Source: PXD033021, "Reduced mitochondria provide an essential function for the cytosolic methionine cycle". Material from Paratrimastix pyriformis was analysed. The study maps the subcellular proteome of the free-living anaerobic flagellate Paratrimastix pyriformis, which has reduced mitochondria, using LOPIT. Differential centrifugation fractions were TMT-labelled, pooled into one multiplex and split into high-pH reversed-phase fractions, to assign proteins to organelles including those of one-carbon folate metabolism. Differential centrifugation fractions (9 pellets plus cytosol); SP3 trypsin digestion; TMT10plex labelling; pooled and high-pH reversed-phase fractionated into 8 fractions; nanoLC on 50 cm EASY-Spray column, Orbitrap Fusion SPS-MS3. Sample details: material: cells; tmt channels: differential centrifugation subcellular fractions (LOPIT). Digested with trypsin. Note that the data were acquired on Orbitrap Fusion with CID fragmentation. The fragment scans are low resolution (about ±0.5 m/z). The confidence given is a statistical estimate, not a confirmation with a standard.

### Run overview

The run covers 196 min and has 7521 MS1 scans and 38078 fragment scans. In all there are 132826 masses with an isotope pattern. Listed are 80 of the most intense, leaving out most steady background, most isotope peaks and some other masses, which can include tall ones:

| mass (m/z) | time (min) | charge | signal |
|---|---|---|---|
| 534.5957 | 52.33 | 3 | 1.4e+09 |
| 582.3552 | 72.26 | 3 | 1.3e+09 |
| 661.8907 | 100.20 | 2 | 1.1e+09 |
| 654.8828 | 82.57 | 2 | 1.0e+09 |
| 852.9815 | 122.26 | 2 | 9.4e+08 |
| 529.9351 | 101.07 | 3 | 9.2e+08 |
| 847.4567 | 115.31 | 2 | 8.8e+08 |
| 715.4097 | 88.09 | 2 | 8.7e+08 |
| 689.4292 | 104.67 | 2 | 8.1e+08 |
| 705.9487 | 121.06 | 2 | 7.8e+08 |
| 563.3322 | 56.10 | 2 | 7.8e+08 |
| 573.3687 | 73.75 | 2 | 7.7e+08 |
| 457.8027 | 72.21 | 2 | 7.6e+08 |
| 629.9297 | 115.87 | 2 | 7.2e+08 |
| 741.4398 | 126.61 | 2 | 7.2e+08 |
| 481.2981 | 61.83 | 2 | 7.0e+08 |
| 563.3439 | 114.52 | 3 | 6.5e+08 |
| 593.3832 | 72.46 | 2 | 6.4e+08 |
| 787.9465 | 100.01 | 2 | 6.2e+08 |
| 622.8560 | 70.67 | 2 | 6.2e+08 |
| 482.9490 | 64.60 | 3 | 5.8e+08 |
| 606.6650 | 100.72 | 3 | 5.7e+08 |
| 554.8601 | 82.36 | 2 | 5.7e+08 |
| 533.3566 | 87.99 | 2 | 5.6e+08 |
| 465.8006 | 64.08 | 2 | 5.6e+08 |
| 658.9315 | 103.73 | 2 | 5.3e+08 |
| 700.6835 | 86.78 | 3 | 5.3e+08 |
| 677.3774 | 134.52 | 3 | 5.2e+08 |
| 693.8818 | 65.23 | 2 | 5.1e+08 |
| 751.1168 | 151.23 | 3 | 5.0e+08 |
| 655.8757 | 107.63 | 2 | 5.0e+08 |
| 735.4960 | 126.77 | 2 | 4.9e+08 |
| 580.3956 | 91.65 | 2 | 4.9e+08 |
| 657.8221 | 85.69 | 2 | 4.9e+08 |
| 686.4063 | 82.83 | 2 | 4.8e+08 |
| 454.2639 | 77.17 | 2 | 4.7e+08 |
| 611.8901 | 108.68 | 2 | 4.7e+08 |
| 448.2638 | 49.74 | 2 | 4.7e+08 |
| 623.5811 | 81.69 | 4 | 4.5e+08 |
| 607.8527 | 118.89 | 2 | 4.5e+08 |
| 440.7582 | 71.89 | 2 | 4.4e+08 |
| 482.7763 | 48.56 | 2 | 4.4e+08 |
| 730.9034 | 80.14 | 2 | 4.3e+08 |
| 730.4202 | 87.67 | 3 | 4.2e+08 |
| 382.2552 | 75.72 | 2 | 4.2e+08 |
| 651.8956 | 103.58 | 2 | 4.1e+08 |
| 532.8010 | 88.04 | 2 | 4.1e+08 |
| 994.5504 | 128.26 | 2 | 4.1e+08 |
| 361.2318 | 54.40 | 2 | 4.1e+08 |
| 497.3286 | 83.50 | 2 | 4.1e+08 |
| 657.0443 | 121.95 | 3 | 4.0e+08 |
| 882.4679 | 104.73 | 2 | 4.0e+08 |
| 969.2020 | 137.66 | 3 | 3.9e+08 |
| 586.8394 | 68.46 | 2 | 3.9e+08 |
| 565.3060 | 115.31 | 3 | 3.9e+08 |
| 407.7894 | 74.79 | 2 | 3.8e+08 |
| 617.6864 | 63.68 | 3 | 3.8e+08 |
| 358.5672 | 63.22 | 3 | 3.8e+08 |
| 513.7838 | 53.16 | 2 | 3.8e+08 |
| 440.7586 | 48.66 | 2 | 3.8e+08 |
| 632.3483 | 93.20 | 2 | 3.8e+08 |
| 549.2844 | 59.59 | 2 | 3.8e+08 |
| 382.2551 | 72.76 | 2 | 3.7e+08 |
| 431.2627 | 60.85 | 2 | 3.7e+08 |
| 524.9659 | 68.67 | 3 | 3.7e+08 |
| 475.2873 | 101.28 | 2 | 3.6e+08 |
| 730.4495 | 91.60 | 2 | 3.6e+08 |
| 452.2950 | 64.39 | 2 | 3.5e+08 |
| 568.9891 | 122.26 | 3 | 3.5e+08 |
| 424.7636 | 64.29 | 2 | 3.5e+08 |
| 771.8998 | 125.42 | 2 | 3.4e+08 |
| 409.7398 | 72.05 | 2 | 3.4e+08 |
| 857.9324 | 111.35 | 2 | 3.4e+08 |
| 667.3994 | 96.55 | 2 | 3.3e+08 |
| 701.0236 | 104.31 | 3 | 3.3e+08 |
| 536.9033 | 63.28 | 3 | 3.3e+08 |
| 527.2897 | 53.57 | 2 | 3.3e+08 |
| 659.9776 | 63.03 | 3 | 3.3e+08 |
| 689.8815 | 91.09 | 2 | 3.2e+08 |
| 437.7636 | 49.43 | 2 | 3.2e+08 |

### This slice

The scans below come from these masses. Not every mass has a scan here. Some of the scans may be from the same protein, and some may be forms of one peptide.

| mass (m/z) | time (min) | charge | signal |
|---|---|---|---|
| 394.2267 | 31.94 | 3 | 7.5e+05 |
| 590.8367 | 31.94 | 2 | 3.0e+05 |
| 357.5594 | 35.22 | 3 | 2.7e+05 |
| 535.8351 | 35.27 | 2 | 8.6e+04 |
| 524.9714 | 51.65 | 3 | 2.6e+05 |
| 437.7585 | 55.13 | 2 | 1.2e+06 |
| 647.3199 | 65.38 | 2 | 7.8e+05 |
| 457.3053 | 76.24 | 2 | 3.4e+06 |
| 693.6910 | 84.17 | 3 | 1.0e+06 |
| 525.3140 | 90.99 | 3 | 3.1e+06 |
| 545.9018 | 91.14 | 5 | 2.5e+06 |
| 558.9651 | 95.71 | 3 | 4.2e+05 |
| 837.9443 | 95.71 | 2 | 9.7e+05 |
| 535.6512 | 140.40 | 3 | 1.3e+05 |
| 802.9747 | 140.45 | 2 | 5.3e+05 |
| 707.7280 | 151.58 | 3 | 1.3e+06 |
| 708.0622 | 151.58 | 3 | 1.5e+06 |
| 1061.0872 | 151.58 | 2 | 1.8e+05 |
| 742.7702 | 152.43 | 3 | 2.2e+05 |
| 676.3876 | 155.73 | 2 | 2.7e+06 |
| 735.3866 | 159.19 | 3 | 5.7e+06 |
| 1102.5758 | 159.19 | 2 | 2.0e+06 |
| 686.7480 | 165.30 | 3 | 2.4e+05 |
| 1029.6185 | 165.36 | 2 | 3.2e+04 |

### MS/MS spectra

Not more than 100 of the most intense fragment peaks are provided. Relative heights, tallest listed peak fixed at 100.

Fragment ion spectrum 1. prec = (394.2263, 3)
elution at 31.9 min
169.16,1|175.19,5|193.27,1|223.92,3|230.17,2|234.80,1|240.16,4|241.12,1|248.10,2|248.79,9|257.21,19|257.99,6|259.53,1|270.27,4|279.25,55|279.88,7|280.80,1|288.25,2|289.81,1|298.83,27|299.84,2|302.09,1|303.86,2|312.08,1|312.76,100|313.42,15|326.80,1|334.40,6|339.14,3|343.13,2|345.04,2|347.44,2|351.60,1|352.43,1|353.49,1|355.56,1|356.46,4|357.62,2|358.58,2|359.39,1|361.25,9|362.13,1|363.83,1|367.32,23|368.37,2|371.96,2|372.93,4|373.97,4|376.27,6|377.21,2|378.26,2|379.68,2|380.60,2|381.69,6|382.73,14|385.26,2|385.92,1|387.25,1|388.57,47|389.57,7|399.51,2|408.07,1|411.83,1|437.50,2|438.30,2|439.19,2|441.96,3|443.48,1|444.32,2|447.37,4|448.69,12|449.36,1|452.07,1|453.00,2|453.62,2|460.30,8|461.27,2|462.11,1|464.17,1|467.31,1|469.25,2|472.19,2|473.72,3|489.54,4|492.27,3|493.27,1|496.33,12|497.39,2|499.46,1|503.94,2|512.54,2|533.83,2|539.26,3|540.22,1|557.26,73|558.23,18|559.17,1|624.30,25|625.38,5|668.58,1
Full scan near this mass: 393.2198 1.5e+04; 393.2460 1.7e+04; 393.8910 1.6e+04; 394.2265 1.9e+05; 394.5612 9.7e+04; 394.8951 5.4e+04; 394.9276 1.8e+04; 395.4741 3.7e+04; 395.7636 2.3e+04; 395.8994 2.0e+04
Best hit: (+229.16)-HEQPATLR
Chance of being right: 0.99
Close rivals: -
From: Multidrug resistance-associated protein (PAPYR_4695, A0ABQ8URN4)
Labelled peaks:
b3++ 312.76
y5 557.26
y5++ 279.25
p-H2O+++ 388.57
b3 624.30
b1 367.32
y5 M+1 558.23
b2 496.33
b4++ 361.25
b2++ 248.79
y4 460.30
y1 175.19
b3 M+1 625.38
b6++ 447.37
b2 M+1 497.39
b7++ 503.94
y4 M+1 461.27
b1 M+1 368.37

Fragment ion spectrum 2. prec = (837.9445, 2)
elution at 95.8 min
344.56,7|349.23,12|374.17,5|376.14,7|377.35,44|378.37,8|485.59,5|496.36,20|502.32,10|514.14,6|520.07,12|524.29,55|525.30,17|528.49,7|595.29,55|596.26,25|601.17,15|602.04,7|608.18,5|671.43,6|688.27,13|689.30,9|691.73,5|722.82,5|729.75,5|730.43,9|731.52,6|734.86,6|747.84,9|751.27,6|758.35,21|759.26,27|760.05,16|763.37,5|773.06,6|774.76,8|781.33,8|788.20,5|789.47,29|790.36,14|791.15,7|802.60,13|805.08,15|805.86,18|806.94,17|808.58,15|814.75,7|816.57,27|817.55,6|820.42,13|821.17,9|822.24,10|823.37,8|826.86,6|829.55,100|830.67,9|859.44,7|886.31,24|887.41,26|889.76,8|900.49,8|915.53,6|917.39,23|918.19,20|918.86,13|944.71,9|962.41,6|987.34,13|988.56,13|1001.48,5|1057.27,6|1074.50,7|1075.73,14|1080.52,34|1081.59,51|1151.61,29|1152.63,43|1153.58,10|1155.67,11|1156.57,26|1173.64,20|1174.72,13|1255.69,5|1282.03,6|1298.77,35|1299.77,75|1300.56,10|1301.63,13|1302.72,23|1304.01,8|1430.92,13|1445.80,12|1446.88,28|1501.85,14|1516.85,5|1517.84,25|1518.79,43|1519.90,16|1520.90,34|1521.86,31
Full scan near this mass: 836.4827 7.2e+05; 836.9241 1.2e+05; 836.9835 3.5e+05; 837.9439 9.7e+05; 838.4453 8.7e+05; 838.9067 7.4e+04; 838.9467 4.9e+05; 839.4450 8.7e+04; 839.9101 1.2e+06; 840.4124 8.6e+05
Best hit: (+229.16)-FFAYQTSVQQAR
Chance of being right: 0.99
Close rivals: -
From: PARP catalytic domain-containing protein (PAPYR_2621, A0ABQ8UPR1)
Labelled peaks:
b2 524.29
b3 595.29
b1 377.35
y11 1298.77
y9 1080.52
y10 1151.61
y7 789.47
b8-NH3 1156.57
b3 M+1 596.26
b5 886.31
y8 917.39
b4 758.35
a2 496.36
b8 1173.64
b2 M+1 525.30
y5 601.17
y7 M+1 790.36
b6 987.34
b9 1301.63
b8 M+1 1174.72
y6 688.27
a1 349.23
b8-H2O 1155.67
y4 502.32
a4 730.43
y8-NH3 900.49
b1 M+1 378.37
b7 1074.50
y5 M+1 602.04
y6-NH3 671.43
y3 374.17

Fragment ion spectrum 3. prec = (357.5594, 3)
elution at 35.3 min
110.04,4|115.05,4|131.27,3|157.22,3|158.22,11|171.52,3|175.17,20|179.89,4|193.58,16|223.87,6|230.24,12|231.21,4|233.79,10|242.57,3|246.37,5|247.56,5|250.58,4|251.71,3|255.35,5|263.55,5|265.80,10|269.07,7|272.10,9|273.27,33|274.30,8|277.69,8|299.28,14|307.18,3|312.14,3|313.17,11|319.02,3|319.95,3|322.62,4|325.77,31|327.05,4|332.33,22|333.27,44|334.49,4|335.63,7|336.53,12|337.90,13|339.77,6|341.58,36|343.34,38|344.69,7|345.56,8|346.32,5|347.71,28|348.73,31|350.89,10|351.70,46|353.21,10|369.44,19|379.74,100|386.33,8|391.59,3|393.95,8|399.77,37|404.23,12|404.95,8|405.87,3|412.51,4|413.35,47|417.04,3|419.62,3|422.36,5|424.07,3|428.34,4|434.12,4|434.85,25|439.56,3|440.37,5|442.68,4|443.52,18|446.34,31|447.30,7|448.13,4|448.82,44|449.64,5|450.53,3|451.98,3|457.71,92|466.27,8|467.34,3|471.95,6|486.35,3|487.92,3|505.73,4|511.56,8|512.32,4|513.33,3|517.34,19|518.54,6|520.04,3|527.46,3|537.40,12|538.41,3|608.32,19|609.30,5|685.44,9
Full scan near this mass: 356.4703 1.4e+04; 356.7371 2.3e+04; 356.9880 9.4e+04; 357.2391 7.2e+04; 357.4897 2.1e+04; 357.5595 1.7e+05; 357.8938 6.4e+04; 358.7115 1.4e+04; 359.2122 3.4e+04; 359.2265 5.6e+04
Best hit: (+229.16)-RPAALSAR
Chance of being right: 0.85
Close rivals: something unlisted [0.15]
From: SANTA domain-containing protein (PAPYR_7203, A0ABQ8UF58)
Labelled peaks:
b6++ 413.35
p-H2O+++ 351.70
y3 333.27
b7++ 448.82
y7++ 343.34
y4 446.34
y1 175.17
y5 517.34
b3-NH3 537.40
b4++ 313.17
y7 685.44
b1 386.33
y4 M+1 447.30
y5 M+1 518.54
b3-NH3 M+1 538.41

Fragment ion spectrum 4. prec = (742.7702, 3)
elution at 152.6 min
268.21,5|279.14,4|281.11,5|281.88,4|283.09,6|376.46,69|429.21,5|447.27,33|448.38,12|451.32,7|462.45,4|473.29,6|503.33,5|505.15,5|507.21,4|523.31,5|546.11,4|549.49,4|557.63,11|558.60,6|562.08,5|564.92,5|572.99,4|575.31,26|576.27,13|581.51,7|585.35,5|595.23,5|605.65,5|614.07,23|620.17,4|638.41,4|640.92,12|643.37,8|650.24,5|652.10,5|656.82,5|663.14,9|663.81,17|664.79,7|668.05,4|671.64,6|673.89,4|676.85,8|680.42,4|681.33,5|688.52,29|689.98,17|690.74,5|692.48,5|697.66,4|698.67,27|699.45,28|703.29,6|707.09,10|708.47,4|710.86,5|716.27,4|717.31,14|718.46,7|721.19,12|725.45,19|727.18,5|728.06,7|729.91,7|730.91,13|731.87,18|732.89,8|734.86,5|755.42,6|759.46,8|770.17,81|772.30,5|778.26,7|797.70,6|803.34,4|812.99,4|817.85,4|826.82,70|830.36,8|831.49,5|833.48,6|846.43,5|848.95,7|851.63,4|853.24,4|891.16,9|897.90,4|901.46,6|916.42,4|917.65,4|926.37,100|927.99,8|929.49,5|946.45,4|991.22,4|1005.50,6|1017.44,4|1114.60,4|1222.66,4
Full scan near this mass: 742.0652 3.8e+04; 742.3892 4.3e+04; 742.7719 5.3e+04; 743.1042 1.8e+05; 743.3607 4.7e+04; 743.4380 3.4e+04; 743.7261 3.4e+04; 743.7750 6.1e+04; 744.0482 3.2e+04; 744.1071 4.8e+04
Best hit: (+229.16)-LELAEC(+57.02)PALVAAALQAK(+229.16)
Chance of being right: 0.99
Close rivals: -
From: Uncharacterized protein (PAPYR_732, A0ABQ8UUB6)
Labelled peaks:
b16++ 926.37
b13++ 770.17
b14++ 826.82
y1 376.46
y2 447.27
y4 688.52
y3 575.31
b9++ 614.07
b12-H2O++ 725.45
b11-H2O++ 689.98
b10++ 663.81
y3 M+1 576.27
y2 M+1 448.38
y12++ 721.19
y9++ or b8++ 557.63
y5 759.46
b3 585.35

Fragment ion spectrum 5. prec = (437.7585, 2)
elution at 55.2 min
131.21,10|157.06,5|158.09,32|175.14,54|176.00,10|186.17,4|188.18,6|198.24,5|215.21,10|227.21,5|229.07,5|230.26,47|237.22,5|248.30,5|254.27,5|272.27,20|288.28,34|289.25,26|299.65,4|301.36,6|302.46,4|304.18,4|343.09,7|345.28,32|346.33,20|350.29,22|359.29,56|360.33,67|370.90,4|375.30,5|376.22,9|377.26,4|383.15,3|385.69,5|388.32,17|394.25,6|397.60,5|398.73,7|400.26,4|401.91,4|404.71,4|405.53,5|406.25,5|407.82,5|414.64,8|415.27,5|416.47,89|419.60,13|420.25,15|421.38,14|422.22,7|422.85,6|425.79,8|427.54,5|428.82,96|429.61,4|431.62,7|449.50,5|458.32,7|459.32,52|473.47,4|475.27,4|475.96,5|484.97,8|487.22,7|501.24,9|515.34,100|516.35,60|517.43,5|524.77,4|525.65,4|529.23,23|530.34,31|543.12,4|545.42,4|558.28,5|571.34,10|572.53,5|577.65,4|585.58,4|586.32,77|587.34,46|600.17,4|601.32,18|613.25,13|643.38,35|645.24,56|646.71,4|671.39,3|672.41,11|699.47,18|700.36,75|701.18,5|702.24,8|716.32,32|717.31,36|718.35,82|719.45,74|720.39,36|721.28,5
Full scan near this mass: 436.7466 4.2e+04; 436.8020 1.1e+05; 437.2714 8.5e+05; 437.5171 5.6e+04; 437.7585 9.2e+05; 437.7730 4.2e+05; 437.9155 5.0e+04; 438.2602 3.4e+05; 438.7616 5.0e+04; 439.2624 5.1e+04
Best hit: unknown

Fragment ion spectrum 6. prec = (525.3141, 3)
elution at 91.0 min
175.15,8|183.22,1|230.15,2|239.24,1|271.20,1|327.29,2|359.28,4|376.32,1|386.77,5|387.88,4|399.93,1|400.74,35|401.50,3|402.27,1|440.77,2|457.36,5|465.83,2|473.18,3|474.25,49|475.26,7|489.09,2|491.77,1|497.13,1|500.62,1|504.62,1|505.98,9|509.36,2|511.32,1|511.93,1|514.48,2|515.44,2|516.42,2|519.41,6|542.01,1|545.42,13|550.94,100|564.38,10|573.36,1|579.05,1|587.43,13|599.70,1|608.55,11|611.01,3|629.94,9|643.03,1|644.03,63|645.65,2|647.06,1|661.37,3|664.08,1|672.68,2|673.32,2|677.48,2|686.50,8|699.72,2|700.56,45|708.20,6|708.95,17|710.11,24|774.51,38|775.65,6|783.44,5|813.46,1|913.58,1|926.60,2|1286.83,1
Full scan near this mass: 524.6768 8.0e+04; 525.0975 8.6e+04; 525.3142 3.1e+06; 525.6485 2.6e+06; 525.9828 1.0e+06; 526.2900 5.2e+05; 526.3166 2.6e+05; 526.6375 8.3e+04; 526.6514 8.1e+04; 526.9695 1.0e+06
Best hit: (+229.16)-EDAVRPIYLIR
Chance of being right: 0.99
Close rivals: -
From: PARP catalytic domain-containing protein (PAPYR_2621, A0ABQ8UPR1)
Labelled peaks:
y9++ 550.94
b9++ 644.03
b2 474.25
b10++ 700.56
y6 774.51
b5++ 400.74
b8++ 587.43
b3 545.42
y10++ 608.55
y4 564.38
b7++ 505.98
y1 175.15
b2 M+1 475.26
p-H2O+++ 519.41
y6 M+1 775.65
b5-NH3 783.44
b1 359.28
y8++ 515.44
y5 677.48

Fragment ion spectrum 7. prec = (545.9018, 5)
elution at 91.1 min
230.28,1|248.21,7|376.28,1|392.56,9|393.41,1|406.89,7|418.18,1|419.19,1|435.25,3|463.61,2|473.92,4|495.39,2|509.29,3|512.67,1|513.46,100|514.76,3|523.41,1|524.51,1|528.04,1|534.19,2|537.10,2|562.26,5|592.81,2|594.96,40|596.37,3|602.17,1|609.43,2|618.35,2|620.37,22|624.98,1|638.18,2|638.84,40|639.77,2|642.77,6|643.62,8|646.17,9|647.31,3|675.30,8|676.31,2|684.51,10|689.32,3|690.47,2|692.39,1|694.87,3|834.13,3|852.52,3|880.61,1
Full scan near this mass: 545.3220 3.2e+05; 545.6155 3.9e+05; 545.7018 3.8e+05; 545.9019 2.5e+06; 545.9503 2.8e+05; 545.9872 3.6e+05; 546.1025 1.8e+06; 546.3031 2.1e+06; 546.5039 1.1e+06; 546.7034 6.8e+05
Best hit: unknown

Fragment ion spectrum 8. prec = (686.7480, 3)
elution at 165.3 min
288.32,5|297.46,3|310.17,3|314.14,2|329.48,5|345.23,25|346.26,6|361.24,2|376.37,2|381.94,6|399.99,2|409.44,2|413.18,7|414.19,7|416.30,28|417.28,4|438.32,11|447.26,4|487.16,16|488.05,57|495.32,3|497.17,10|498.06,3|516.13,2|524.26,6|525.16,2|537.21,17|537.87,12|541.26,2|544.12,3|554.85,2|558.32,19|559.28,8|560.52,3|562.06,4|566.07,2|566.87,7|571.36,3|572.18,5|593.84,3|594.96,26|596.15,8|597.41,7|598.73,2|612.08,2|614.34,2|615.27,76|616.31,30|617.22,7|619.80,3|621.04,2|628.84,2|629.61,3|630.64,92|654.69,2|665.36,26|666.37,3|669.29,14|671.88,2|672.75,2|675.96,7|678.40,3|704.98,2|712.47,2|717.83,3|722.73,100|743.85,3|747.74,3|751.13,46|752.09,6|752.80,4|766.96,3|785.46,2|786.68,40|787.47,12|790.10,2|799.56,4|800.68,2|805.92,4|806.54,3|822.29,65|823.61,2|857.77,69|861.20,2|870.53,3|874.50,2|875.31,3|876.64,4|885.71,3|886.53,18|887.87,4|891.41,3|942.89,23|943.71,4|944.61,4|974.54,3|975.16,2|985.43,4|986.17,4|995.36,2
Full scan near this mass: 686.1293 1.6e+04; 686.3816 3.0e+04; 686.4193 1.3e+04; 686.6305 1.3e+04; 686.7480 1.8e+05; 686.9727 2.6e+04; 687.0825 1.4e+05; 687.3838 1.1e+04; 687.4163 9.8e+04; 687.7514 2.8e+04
Best hit: (+229.16)-VPAPAPLVVDALAGAAAGLR
Chance of being right: 0.99
Close rivals: -
From: Uncharacterized protein (PAPYR_732, A0ABQ8UUB6)
Labelled peaks:
b13++ 722.73
b11++ 630.64
y7 615.27
b17++ 857.77
b16++ 822.29
b8++ 488.05
b14++ 751.13
b15++ 786.68
y7 M+1 616.31
y4 416.30
b10++ 594.96
b5 665.36
y3 345.23
b19++ 942.89
y6 558.32
y5 487.16
y8-NH3 669.29
b7++ 438.32
b3 497.17
y6 M+1 559.28
y4 M+1 417.28
y9 799.56
y11 985.43
y10 870.53
b5 M+1 666.37
b3 M+1 498.06
b8 974.54
y9 M+1 800.68

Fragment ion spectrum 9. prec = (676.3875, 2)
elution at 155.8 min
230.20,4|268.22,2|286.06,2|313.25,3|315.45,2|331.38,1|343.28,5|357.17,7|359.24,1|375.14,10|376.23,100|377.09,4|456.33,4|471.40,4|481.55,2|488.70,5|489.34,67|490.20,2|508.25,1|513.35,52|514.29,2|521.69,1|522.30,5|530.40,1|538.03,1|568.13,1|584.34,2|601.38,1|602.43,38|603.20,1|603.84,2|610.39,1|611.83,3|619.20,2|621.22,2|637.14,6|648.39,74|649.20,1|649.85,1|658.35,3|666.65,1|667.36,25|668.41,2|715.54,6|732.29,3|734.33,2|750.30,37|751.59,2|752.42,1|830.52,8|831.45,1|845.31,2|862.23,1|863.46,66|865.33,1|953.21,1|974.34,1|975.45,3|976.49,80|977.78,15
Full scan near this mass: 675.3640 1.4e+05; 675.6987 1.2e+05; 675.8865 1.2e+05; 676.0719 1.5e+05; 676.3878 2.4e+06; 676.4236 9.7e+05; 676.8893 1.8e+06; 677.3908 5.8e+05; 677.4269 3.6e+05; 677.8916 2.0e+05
Best hit: (+42.01)-SSSAFDILLK(+229.16)
Chance of being right: 0.99
Close rivals: -
From: Ras-related protein RAB1BV (PAPYR_5738, A0ABQ8UM17)
Labelled peaks:
y1 376.23
b9 976.49
y2 489.34
b8 863.46
y3 602.43
b7 750.30
p-H2O++ 667.36
y6 977.78
b4 375.14
y5 830.52
b4-H2O 357.17
y4 715.54
b6 637.14
b5 522.30
y1 M+1 377.09
y2-H2O 471.40
b7-H2O 732.29
y9++ 611.83
y2 M+1 490.20
y5 M+1 831.45

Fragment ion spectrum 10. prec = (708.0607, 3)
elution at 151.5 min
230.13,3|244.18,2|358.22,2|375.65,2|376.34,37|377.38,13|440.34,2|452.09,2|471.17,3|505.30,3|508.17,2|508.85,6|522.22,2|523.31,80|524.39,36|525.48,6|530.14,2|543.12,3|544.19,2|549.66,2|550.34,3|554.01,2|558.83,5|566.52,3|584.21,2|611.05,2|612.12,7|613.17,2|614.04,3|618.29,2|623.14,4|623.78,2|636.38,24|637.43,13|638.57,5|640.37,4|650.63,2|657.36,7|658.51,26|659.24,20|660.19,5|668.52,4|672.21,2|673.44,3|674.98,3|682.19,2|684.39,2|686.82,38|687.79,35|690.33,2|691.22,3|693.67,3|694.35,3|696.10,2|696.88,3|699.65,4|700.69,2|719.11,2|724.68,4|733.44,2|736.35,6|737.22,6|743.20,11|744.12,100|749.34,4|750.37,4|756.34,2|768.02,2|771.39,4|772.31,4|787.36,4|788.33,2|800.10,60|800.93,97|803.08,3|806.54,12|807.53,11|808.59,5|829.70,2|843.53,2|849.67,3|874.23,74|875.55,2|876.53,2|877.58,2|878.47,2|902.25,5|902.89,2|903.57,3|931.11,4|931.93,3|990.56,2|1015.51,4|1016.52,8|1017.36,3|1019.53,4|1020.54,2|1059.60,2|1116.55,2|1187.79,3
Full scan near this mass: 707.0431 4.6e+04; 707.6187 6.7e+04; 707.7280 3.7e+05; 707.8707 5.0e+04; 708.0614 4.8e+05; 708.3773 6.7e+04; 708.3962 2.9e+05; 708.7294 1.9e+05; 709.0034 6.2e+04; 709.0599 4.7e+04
Best hit: (+229.16)-DDPDVMITQAGLLFK(+229.16) via the M+1 peak
Chance of being right: 0.90
Close rivals: -
From: Tetratricopeptide repeat protein 30A (PAPYR_3012, A0ABQ8UNL4)
Labelled peaks:
y2 523.31
b13++ 800.10
b11++ 686.82
y1 376.34
y2 M+1 524.39
b10++ 658.51
y3 636.38
y3 M+1 637.43
y1 M+1 377.38
y5 806.54
b12++ or a5 743.20
b5 771.39
b7 1015.51
b4 672.21
b8 1116.55

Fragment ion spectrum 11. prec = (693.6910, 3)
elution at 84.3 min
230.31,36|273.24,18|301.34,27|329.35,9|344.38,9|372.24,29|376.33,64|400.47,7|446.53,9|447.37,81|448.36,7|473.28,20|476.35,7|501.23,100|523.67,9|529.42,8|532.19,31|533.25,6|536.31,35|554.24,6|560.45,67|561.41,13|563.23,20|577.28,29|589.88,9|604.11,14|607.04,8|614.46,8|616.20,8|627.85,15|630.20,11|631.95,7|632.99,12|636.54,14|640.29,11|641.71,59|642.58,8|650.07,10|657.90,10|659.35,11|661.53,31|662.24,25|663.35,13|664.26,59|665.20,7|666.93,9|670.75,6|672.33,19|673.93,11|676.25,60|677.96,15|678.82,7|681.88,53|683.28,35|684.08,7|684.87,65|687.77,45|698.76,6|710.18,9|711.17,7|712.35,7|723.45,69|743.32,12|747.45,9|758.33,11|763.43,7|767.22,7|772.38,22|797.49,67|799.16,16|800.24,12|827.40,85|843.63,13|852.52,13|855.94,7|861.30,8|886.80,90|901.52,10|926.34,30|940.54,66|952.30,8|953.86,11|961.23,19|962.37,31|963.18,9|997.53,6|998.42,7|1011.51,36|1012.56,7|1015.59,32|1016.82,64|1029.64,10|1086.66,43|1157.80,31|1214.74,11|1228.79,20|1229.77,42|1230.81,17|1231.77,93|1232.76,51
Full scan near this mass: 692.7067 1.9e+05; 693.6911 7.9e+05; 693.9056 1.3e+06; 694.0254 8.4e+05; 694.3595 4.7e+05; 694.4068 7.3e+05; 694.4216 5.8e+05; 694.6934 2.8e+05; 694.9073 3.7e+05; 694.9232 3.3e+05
Best hit: (+229.16)-GIETLGTDHENFC(+57.02)K(+229.16)
Chance of being right: 0.99
Close rivals: -
From: SWI/SNF chromatin-remodeling complex subunit snf22 (PAPYR_3958, A0ABQ8UT29)
Labelled peaks:
y4 797.49
y1 376.33
b10++ 641.71
p-H2O+++ 687.77
y3 683.28
y2 536.31
a2 or b5++ 372.24
b9++ 577.28
b12++ 772.38
b13++ 852.52
b13-H2O++ 843.63
b10-H2O++ 632.99
y8++ 640.29
b7 901.52
y9+++ 446.53
y7++ 589.88
b3 529.42
b12-H2O++ 763.43
y3 M+1 684.08
b11++ 698.76

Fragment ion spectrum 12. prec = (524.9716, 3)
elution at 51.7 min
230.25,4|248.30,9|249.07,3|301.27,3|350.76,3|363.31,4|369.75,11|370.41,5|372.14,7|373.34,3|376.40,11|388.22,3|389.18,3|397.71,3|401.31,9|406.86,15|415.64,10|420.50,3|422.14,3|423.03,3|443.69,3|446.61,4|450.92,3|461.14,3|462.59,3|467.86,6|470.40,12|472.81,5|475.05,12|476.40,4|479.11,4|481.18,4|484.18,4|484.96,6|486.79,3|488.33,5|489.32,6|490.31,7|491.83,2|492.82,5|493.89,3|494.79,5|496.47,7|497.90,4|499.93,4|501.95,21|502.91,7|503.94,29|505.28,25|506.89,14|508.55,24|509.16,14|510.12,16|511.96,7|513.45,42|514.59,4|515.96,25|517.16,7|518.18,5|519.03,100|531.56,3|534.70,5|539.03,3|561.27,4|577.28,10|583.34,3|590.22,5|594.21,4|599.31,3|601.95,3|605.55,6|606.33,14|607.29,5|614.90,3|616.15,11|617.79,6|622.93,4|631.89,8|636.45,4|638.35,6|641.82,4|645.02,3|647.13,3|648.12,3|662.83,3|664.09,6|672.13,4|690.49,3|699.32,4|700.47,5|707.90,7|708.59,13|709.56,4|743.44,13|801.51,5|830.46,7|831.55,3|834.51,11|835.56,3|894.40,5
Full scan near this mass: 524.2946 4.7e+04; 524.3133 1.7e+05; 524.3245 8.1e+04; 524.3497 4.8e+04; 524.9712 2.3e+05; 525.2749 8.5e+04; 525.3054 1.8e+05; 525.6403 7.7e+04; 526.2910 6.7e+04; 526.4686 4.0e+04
Best hit: (+229.16)-AIVTESHTEK(+229.16)
Chance of being right: 0.98
Close rivals: -
From: TBCC domain-containing protein 1 (PAPYR_1300, A0ABQ8UVI7)
Labelled peaks:
p-H2O+++ 519.03
b3 513.45
y2 505.28
b6-H2O++ or y5-H2O++ 406.86
y3 606.33
y4 or b5 743.44
y1 376.40
y5++ or b6++ 415.64
y3 M+1 607.29
b3 M+1 514.59
b1 301.27

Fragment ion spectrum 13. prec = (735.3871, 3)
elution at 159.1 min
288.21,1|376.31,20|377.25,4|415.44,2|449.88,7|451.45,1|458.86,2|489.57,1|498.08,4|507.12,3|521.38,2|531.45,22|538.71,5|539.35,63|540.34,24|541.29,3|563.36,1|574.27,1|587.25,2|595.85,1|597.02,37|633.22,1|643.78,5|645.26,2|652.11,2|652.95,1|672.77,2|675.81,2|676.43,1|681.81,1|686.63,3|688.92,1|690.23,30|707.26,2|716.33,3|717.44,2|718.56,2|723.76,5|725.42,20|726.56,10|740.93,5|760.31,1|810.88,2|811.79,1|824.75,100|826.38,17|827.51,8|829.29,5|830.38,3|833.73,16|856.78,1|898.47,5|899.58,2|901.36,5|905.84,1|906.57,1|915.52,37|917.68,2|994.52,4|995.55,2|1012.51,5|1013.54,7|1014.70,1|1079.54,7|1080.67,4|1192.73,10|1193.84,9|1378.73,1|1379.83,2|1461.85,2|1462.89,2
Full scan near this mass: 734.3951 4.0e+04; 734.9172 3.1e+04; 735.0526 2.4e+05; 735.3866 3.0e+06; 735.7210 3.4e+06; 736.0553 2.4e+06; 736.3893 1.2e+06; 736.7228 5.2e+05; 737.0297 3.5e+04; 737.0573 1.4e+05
Best hit: (+229.16)-NDDAALSYLWTWYK(+229.16)
Chance of being right: 0.99
Close rivals: -
From: WKF domain-containing protein (PAPYR_8947, A0ABQ8U9K5)
Labelled peaks:
b12-H2O++ 824.75
y2 539.35
b9++ 597.02
b10++ 690.23
b8-H2O++ 531.45
y1 376.31
y3 725.42
y4 826.38
b12++ 833.73
y3 M+1 726.56
b9 1192.73
b9 M+1 1193.84
y4 M+1 827.51
b7-H2O++ 449.88
b8 1079.54
b6 829.29
b7-H2O 898.47
y5 1012.51
y1 M+1 377.25
y5-H2O 994.52
b8 M+1 1080.67
b5 716.33
b6 M+1 830.38
b4 645.26
b7-H2O M+1 899.58
b5 M+1 717.44
b10 1378.73

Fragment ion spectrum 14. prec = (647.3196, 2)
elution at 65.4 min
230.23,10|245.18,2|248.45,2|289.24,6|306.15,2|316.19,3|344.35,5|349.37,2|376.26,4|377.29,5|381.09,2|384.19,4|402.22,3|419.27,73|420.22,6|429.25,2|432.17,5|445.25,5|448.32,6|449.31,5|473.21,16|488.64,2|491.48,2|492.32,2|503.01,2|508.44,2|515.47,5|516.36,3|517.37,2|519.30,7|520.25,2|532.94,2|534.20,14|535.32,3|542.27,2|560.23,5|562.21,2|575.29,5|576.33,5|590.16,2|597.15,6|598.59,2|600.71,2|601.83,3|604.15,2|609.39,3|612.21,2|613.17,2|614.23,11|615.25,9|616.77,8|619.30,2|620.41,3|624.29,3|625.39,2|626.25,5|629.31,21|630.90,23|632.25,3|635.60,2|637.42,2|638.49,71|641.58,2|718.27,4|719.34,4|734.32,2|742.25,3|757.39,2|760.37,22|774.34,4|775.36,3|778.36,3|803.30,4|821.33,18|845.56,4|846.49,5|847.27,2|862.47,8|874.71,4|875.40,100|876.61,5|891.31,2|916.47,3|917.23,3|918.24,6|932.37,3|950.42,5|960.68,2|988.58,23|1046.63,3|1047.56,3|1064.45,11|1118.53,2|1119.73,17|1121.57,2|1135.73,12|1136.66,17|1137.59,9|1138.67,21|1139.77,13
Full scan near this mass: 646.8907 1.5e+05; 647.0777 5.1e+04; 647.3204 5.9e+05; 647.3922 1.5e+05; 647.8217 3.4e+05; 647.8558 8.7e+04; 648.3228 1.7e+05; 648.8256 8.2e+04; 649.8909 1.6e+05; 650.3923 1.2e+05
Best hit: (+229.16)-NESAEDLMR
Chance of being right: 0.99
Close rivals: -
From: Tetratricopeptide repeat protein 30A (PAPYR_3012, A0ABQ8UNL4)
Labelled peaks:
b6 875.40
y3 419.27
p-H2O++ 638.49
b7 988.58
b5 760.37
y7 821.33
b8 1119.73
b2 473.21
y4 534.20
b4-NH3 614.23
y3 M+1 420.22
a2 445.25
b1 344.35
y8 950.42
b3 560.23
y7-H2O 803.30
y8-H2O 932.37
a1 316.19
y4 M+1 535.32
b3-H2O 542.27
y2 306.15

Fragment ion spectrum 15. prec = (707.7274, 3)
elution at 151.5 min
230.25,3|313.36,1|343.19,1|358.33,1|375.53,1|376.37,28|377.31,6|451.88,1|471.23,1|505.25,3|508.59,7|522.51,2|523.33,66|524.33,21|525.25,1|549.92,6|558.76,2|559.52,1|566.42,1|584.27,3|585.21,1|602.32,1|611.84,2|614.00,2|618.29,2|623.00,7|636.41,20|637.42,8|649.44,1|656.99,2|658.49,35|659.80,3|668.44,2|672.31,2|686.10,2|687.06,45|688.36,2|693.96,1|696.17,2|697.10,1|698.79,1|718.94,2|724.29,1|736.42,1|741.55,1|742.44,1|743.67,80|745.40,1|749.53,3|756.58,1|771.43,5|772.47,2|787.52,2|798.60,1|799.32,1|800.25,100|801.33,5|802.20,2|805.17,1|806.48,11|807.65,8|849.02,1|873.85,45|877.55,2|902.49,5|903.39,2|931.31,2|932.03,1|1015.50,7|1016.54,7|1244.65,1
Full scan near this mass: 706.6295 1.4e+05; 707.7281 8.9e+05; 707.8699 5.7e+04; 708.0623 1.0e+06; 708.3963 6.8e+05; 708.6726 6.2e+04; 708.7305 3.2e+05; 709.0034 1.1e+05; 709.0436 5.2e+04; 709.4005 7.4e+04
Best hit: (+229.16)-DDPDVMITQAGLLFK(+229.16)
Chance of being right: 0.99
Close rivals: -
From: Tetratricopeptide repeat protein 30A (PAPYR_3012, A0ABQ8UNL4)
Labelled peaks:
b13++ 800.25
b12++ 743.67
y2 523.33
b14++ 873.85
b11++ 687.06
b10++ 658.49
y1 376.37
y2 M+1 524.33
y3 636.41
y5 806.48
y3 M+1 637.42
b7 1015.50
b9++ 623.00
b8-H2O++ 549.92
y1 M+1 377.31
b6 902.49
b5 771.43
y4 749.53
y2-H2O 505.25
y6 877.55
b6 M+1 903.39
b5 M+1 772.47

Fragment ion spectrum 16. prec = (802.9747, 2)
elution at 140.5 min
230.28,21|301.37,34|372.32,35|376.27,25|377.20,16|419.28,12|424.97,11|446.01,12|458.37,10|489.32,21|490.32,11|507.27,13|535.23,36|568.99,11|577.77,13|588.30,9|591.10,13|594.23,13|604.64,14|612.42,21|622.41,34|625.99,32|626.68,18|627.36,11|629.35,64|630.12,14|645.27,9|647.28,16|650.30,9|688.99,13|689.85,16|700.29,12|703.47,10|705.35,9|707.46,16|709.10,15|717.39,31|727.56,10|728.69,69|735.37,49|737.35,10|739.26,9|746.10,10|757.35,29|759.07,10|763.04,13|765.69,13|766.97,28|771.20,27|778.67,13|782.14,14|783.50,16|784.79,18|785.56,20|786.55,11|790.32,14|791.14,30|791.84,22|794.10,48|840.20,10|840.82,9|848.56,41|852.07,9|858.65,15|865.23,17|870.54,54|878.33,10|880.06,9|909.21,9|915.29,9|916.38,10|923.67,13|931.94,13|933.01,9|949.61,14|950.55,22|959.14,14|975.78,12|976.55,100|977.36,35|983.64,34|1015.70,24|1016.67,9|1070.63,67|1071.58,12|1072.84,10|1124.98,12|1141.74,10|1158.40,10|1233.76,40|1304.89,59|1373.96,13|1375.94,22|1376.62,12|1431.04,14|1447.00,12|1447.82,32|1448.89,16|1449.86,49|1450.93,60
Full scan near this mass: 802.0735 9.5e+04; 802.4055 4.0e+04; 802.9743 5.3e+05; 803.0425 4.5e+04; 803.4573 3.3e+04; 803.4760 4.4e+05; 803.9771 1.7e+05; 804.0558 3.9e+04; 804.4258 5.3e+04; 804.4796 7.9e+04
Best hit: (+229.16)-AAYSLLQPLMLR
Chance of being right: 0.99
Close rivals: -
From: SWI/SNF chromatin-remodeling complex subunit snf22 (PAPYR_3958, A0ABQ8UT29)
Labelled peaks:
b7 976.55
y9 1070.63
y5 629.35
y11 1304.89
y7 870.54
b5 735.37
p-H2O++ 794.10
b6 848.56
y10 1233.76
b3 535.23
b2 372.32
b7 M+1 977.36
b4 622.41
b1 301.37
y8 983.64
b5-H2O 717.39
y6 757.35
y5-NH3 612.42
a5 707.46
a3 507.27
y9 M+1 1071.58
y3 419.28

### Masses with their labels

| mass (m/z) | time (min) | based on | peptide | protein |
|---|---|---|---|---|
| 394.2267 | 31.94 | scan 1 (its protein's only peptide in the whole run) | (+229.16)-HEQPATLR | Multidrug resistance-associated protein (A0ABQ8URN4) (rests on one peptide) |
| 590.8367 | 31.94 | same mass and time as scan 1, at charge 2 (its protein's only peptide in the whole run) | (+229.16)-HEQPATLR | Multidrug resistance-associated protein (A0ABQ8URN4) (rests on one peptide) |
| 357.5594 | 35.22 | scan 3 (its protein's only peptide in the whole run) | (+229.16)-RPAALSAR | SANTA domain-containing protein (A0ABQ8UF58) (rests on one peptide) |
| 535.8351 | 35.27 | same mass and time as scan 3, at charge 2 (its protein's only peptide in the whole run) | (+229.16)-RPAALSAR | SANTA domain-containing protein (A0ABQ8UF58) (rests on one peptide) |
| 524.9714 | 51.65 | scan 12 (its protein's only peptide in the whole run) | (+229.16)-AIVTESHTEK(+229.16) | TBCC domain-containing protein 1 (A0ABQ8UVI7) (rests on one peptide) |
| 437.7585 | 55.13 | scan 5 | no label | - |
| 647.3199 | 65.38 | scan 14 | (+229.16)-NESAEDLMR | Tetratricopeptide repeat protein 30A (A0ABQ8UNL4) |
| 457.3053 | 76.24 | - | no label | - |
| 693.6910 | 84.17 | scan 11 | (+229.16)-GIETLGTDHENFC(+57.02)K(+229.16) | SWI/SNF chromatin-remodeling complex subunit snf22 (A0ABQ8UT29) |
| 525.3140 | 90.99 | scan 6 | (+229.16)-EDAVRPIYLIR | PARP catalytic domain-containing protein (A0ABQ8UPR1) |
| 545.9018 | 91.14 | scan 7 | no label | - |
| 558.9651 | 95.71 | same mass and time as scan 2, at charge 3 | (+229.16)-FFAYQTSVQQAR | PARP catalytic domain-containing protein (A0ABQ8UPR1) |
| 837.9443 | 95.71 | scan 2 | (+229.16)-FFAYQTSVQQAR | PARP catalytic domain-containing protein (A0ABQ8UPR1) |
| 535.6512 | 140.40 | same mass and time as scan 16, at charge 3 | (+229.16)-AAYSLLQPLMLR | SWI/SNF chromatin-remodeling complex subunit snf22 (A0ABQ8UT29) |
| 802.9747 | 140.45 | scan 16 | (+229.16)-AAYSLLQPLMLR | SWI/SNF chromatin-remodeling complex subunit snf22 (A0ABQ8UT29) |
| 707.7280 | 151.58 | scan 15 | (+229.16)-DDPDVMITQAGLLFK(+229.16) | Tetratricopeptide repeat protein 30A (A0ABQ8UNL4) |
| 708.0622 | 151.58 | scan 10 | (+229.16)-DDPDVMITQAGLLFK(+229.16) via the M+1 peak | Tetratricopeptide repeat protein 30A (A0ABQ8UNL4) |
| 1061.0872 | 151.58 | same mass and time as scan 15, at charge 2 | (+229.16)-DDPDVMITQAGLLFK(+229.16) | Tetratricopeptide repeat protein 30A (A0ABQ8UNL4) |
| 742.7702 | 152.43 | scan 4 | (+229.16)-LELAEC(+57.02)PALVAAALQAK(+229.16) | Uncharacterized protein (A0ABQ8UUB6) |
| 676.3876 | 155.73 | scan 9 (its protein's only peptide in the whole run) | (+42.01)-SSSAFDILLK(+229.16) | Ras-related protein RAB1BV (A0ABQ8UM17) (rests on one peptide) |
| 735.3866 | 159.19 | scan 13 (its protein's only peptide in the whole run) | (+229.16)-NDDAALSYLWTWYK(+229.16) | WKF domain-containing protein (A0ABQ8U9K5) (rests on one peptide) |
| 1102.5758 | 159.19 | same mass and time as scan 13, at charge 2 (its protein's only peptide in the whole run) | (+229.16)-NDDAALSYLWTWYK(+229.16) | WKF domain-containing protein (A0ABQ8U9K5) (rests on one peptide) |
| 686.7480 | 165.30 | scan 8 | (+229.16)-VPAPAPLVVDALAGAAAGLR | Uncharacterized protein (A0ABQ8UUB6) |
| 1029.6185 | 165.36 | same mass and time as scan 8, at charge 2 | (+229.16)-VPAPAPLVVDALAGAAAGLR | Uncharacterized protein (A0ABQ8UUB6) |

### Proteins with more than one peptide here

- Scans 2 and 6: 2 peptides of PARP catalytic domain-containing protein (PAPYR_2621, A0ABQ8UPR1). These scans cover residues 545-556 and 689-699 of its 700 residues.
- Scans 4 and 8: 2 peptides of Uncharacterized protein (PAPYR_732, A0ABQ8UUB6). These scans cover residues 450-469 and 732-748 of its 760 residues.
- Scans 10, 14 and 15: 2 peptides of Tetratricopeptide repeat protein 30A (PAPYR_3012, A0ABQ8UNL4). These scans cover residues 140-154 and 456-464 of its 623 residues.
- Scans 11 and 16: 2 peptides of SWI/SNF chromatin-remodeling complex subunit snf22 (PAPYR_3958, A0ABQ8UT29). These scans cover residues 78-91 and 780-791 of its 2025 residues.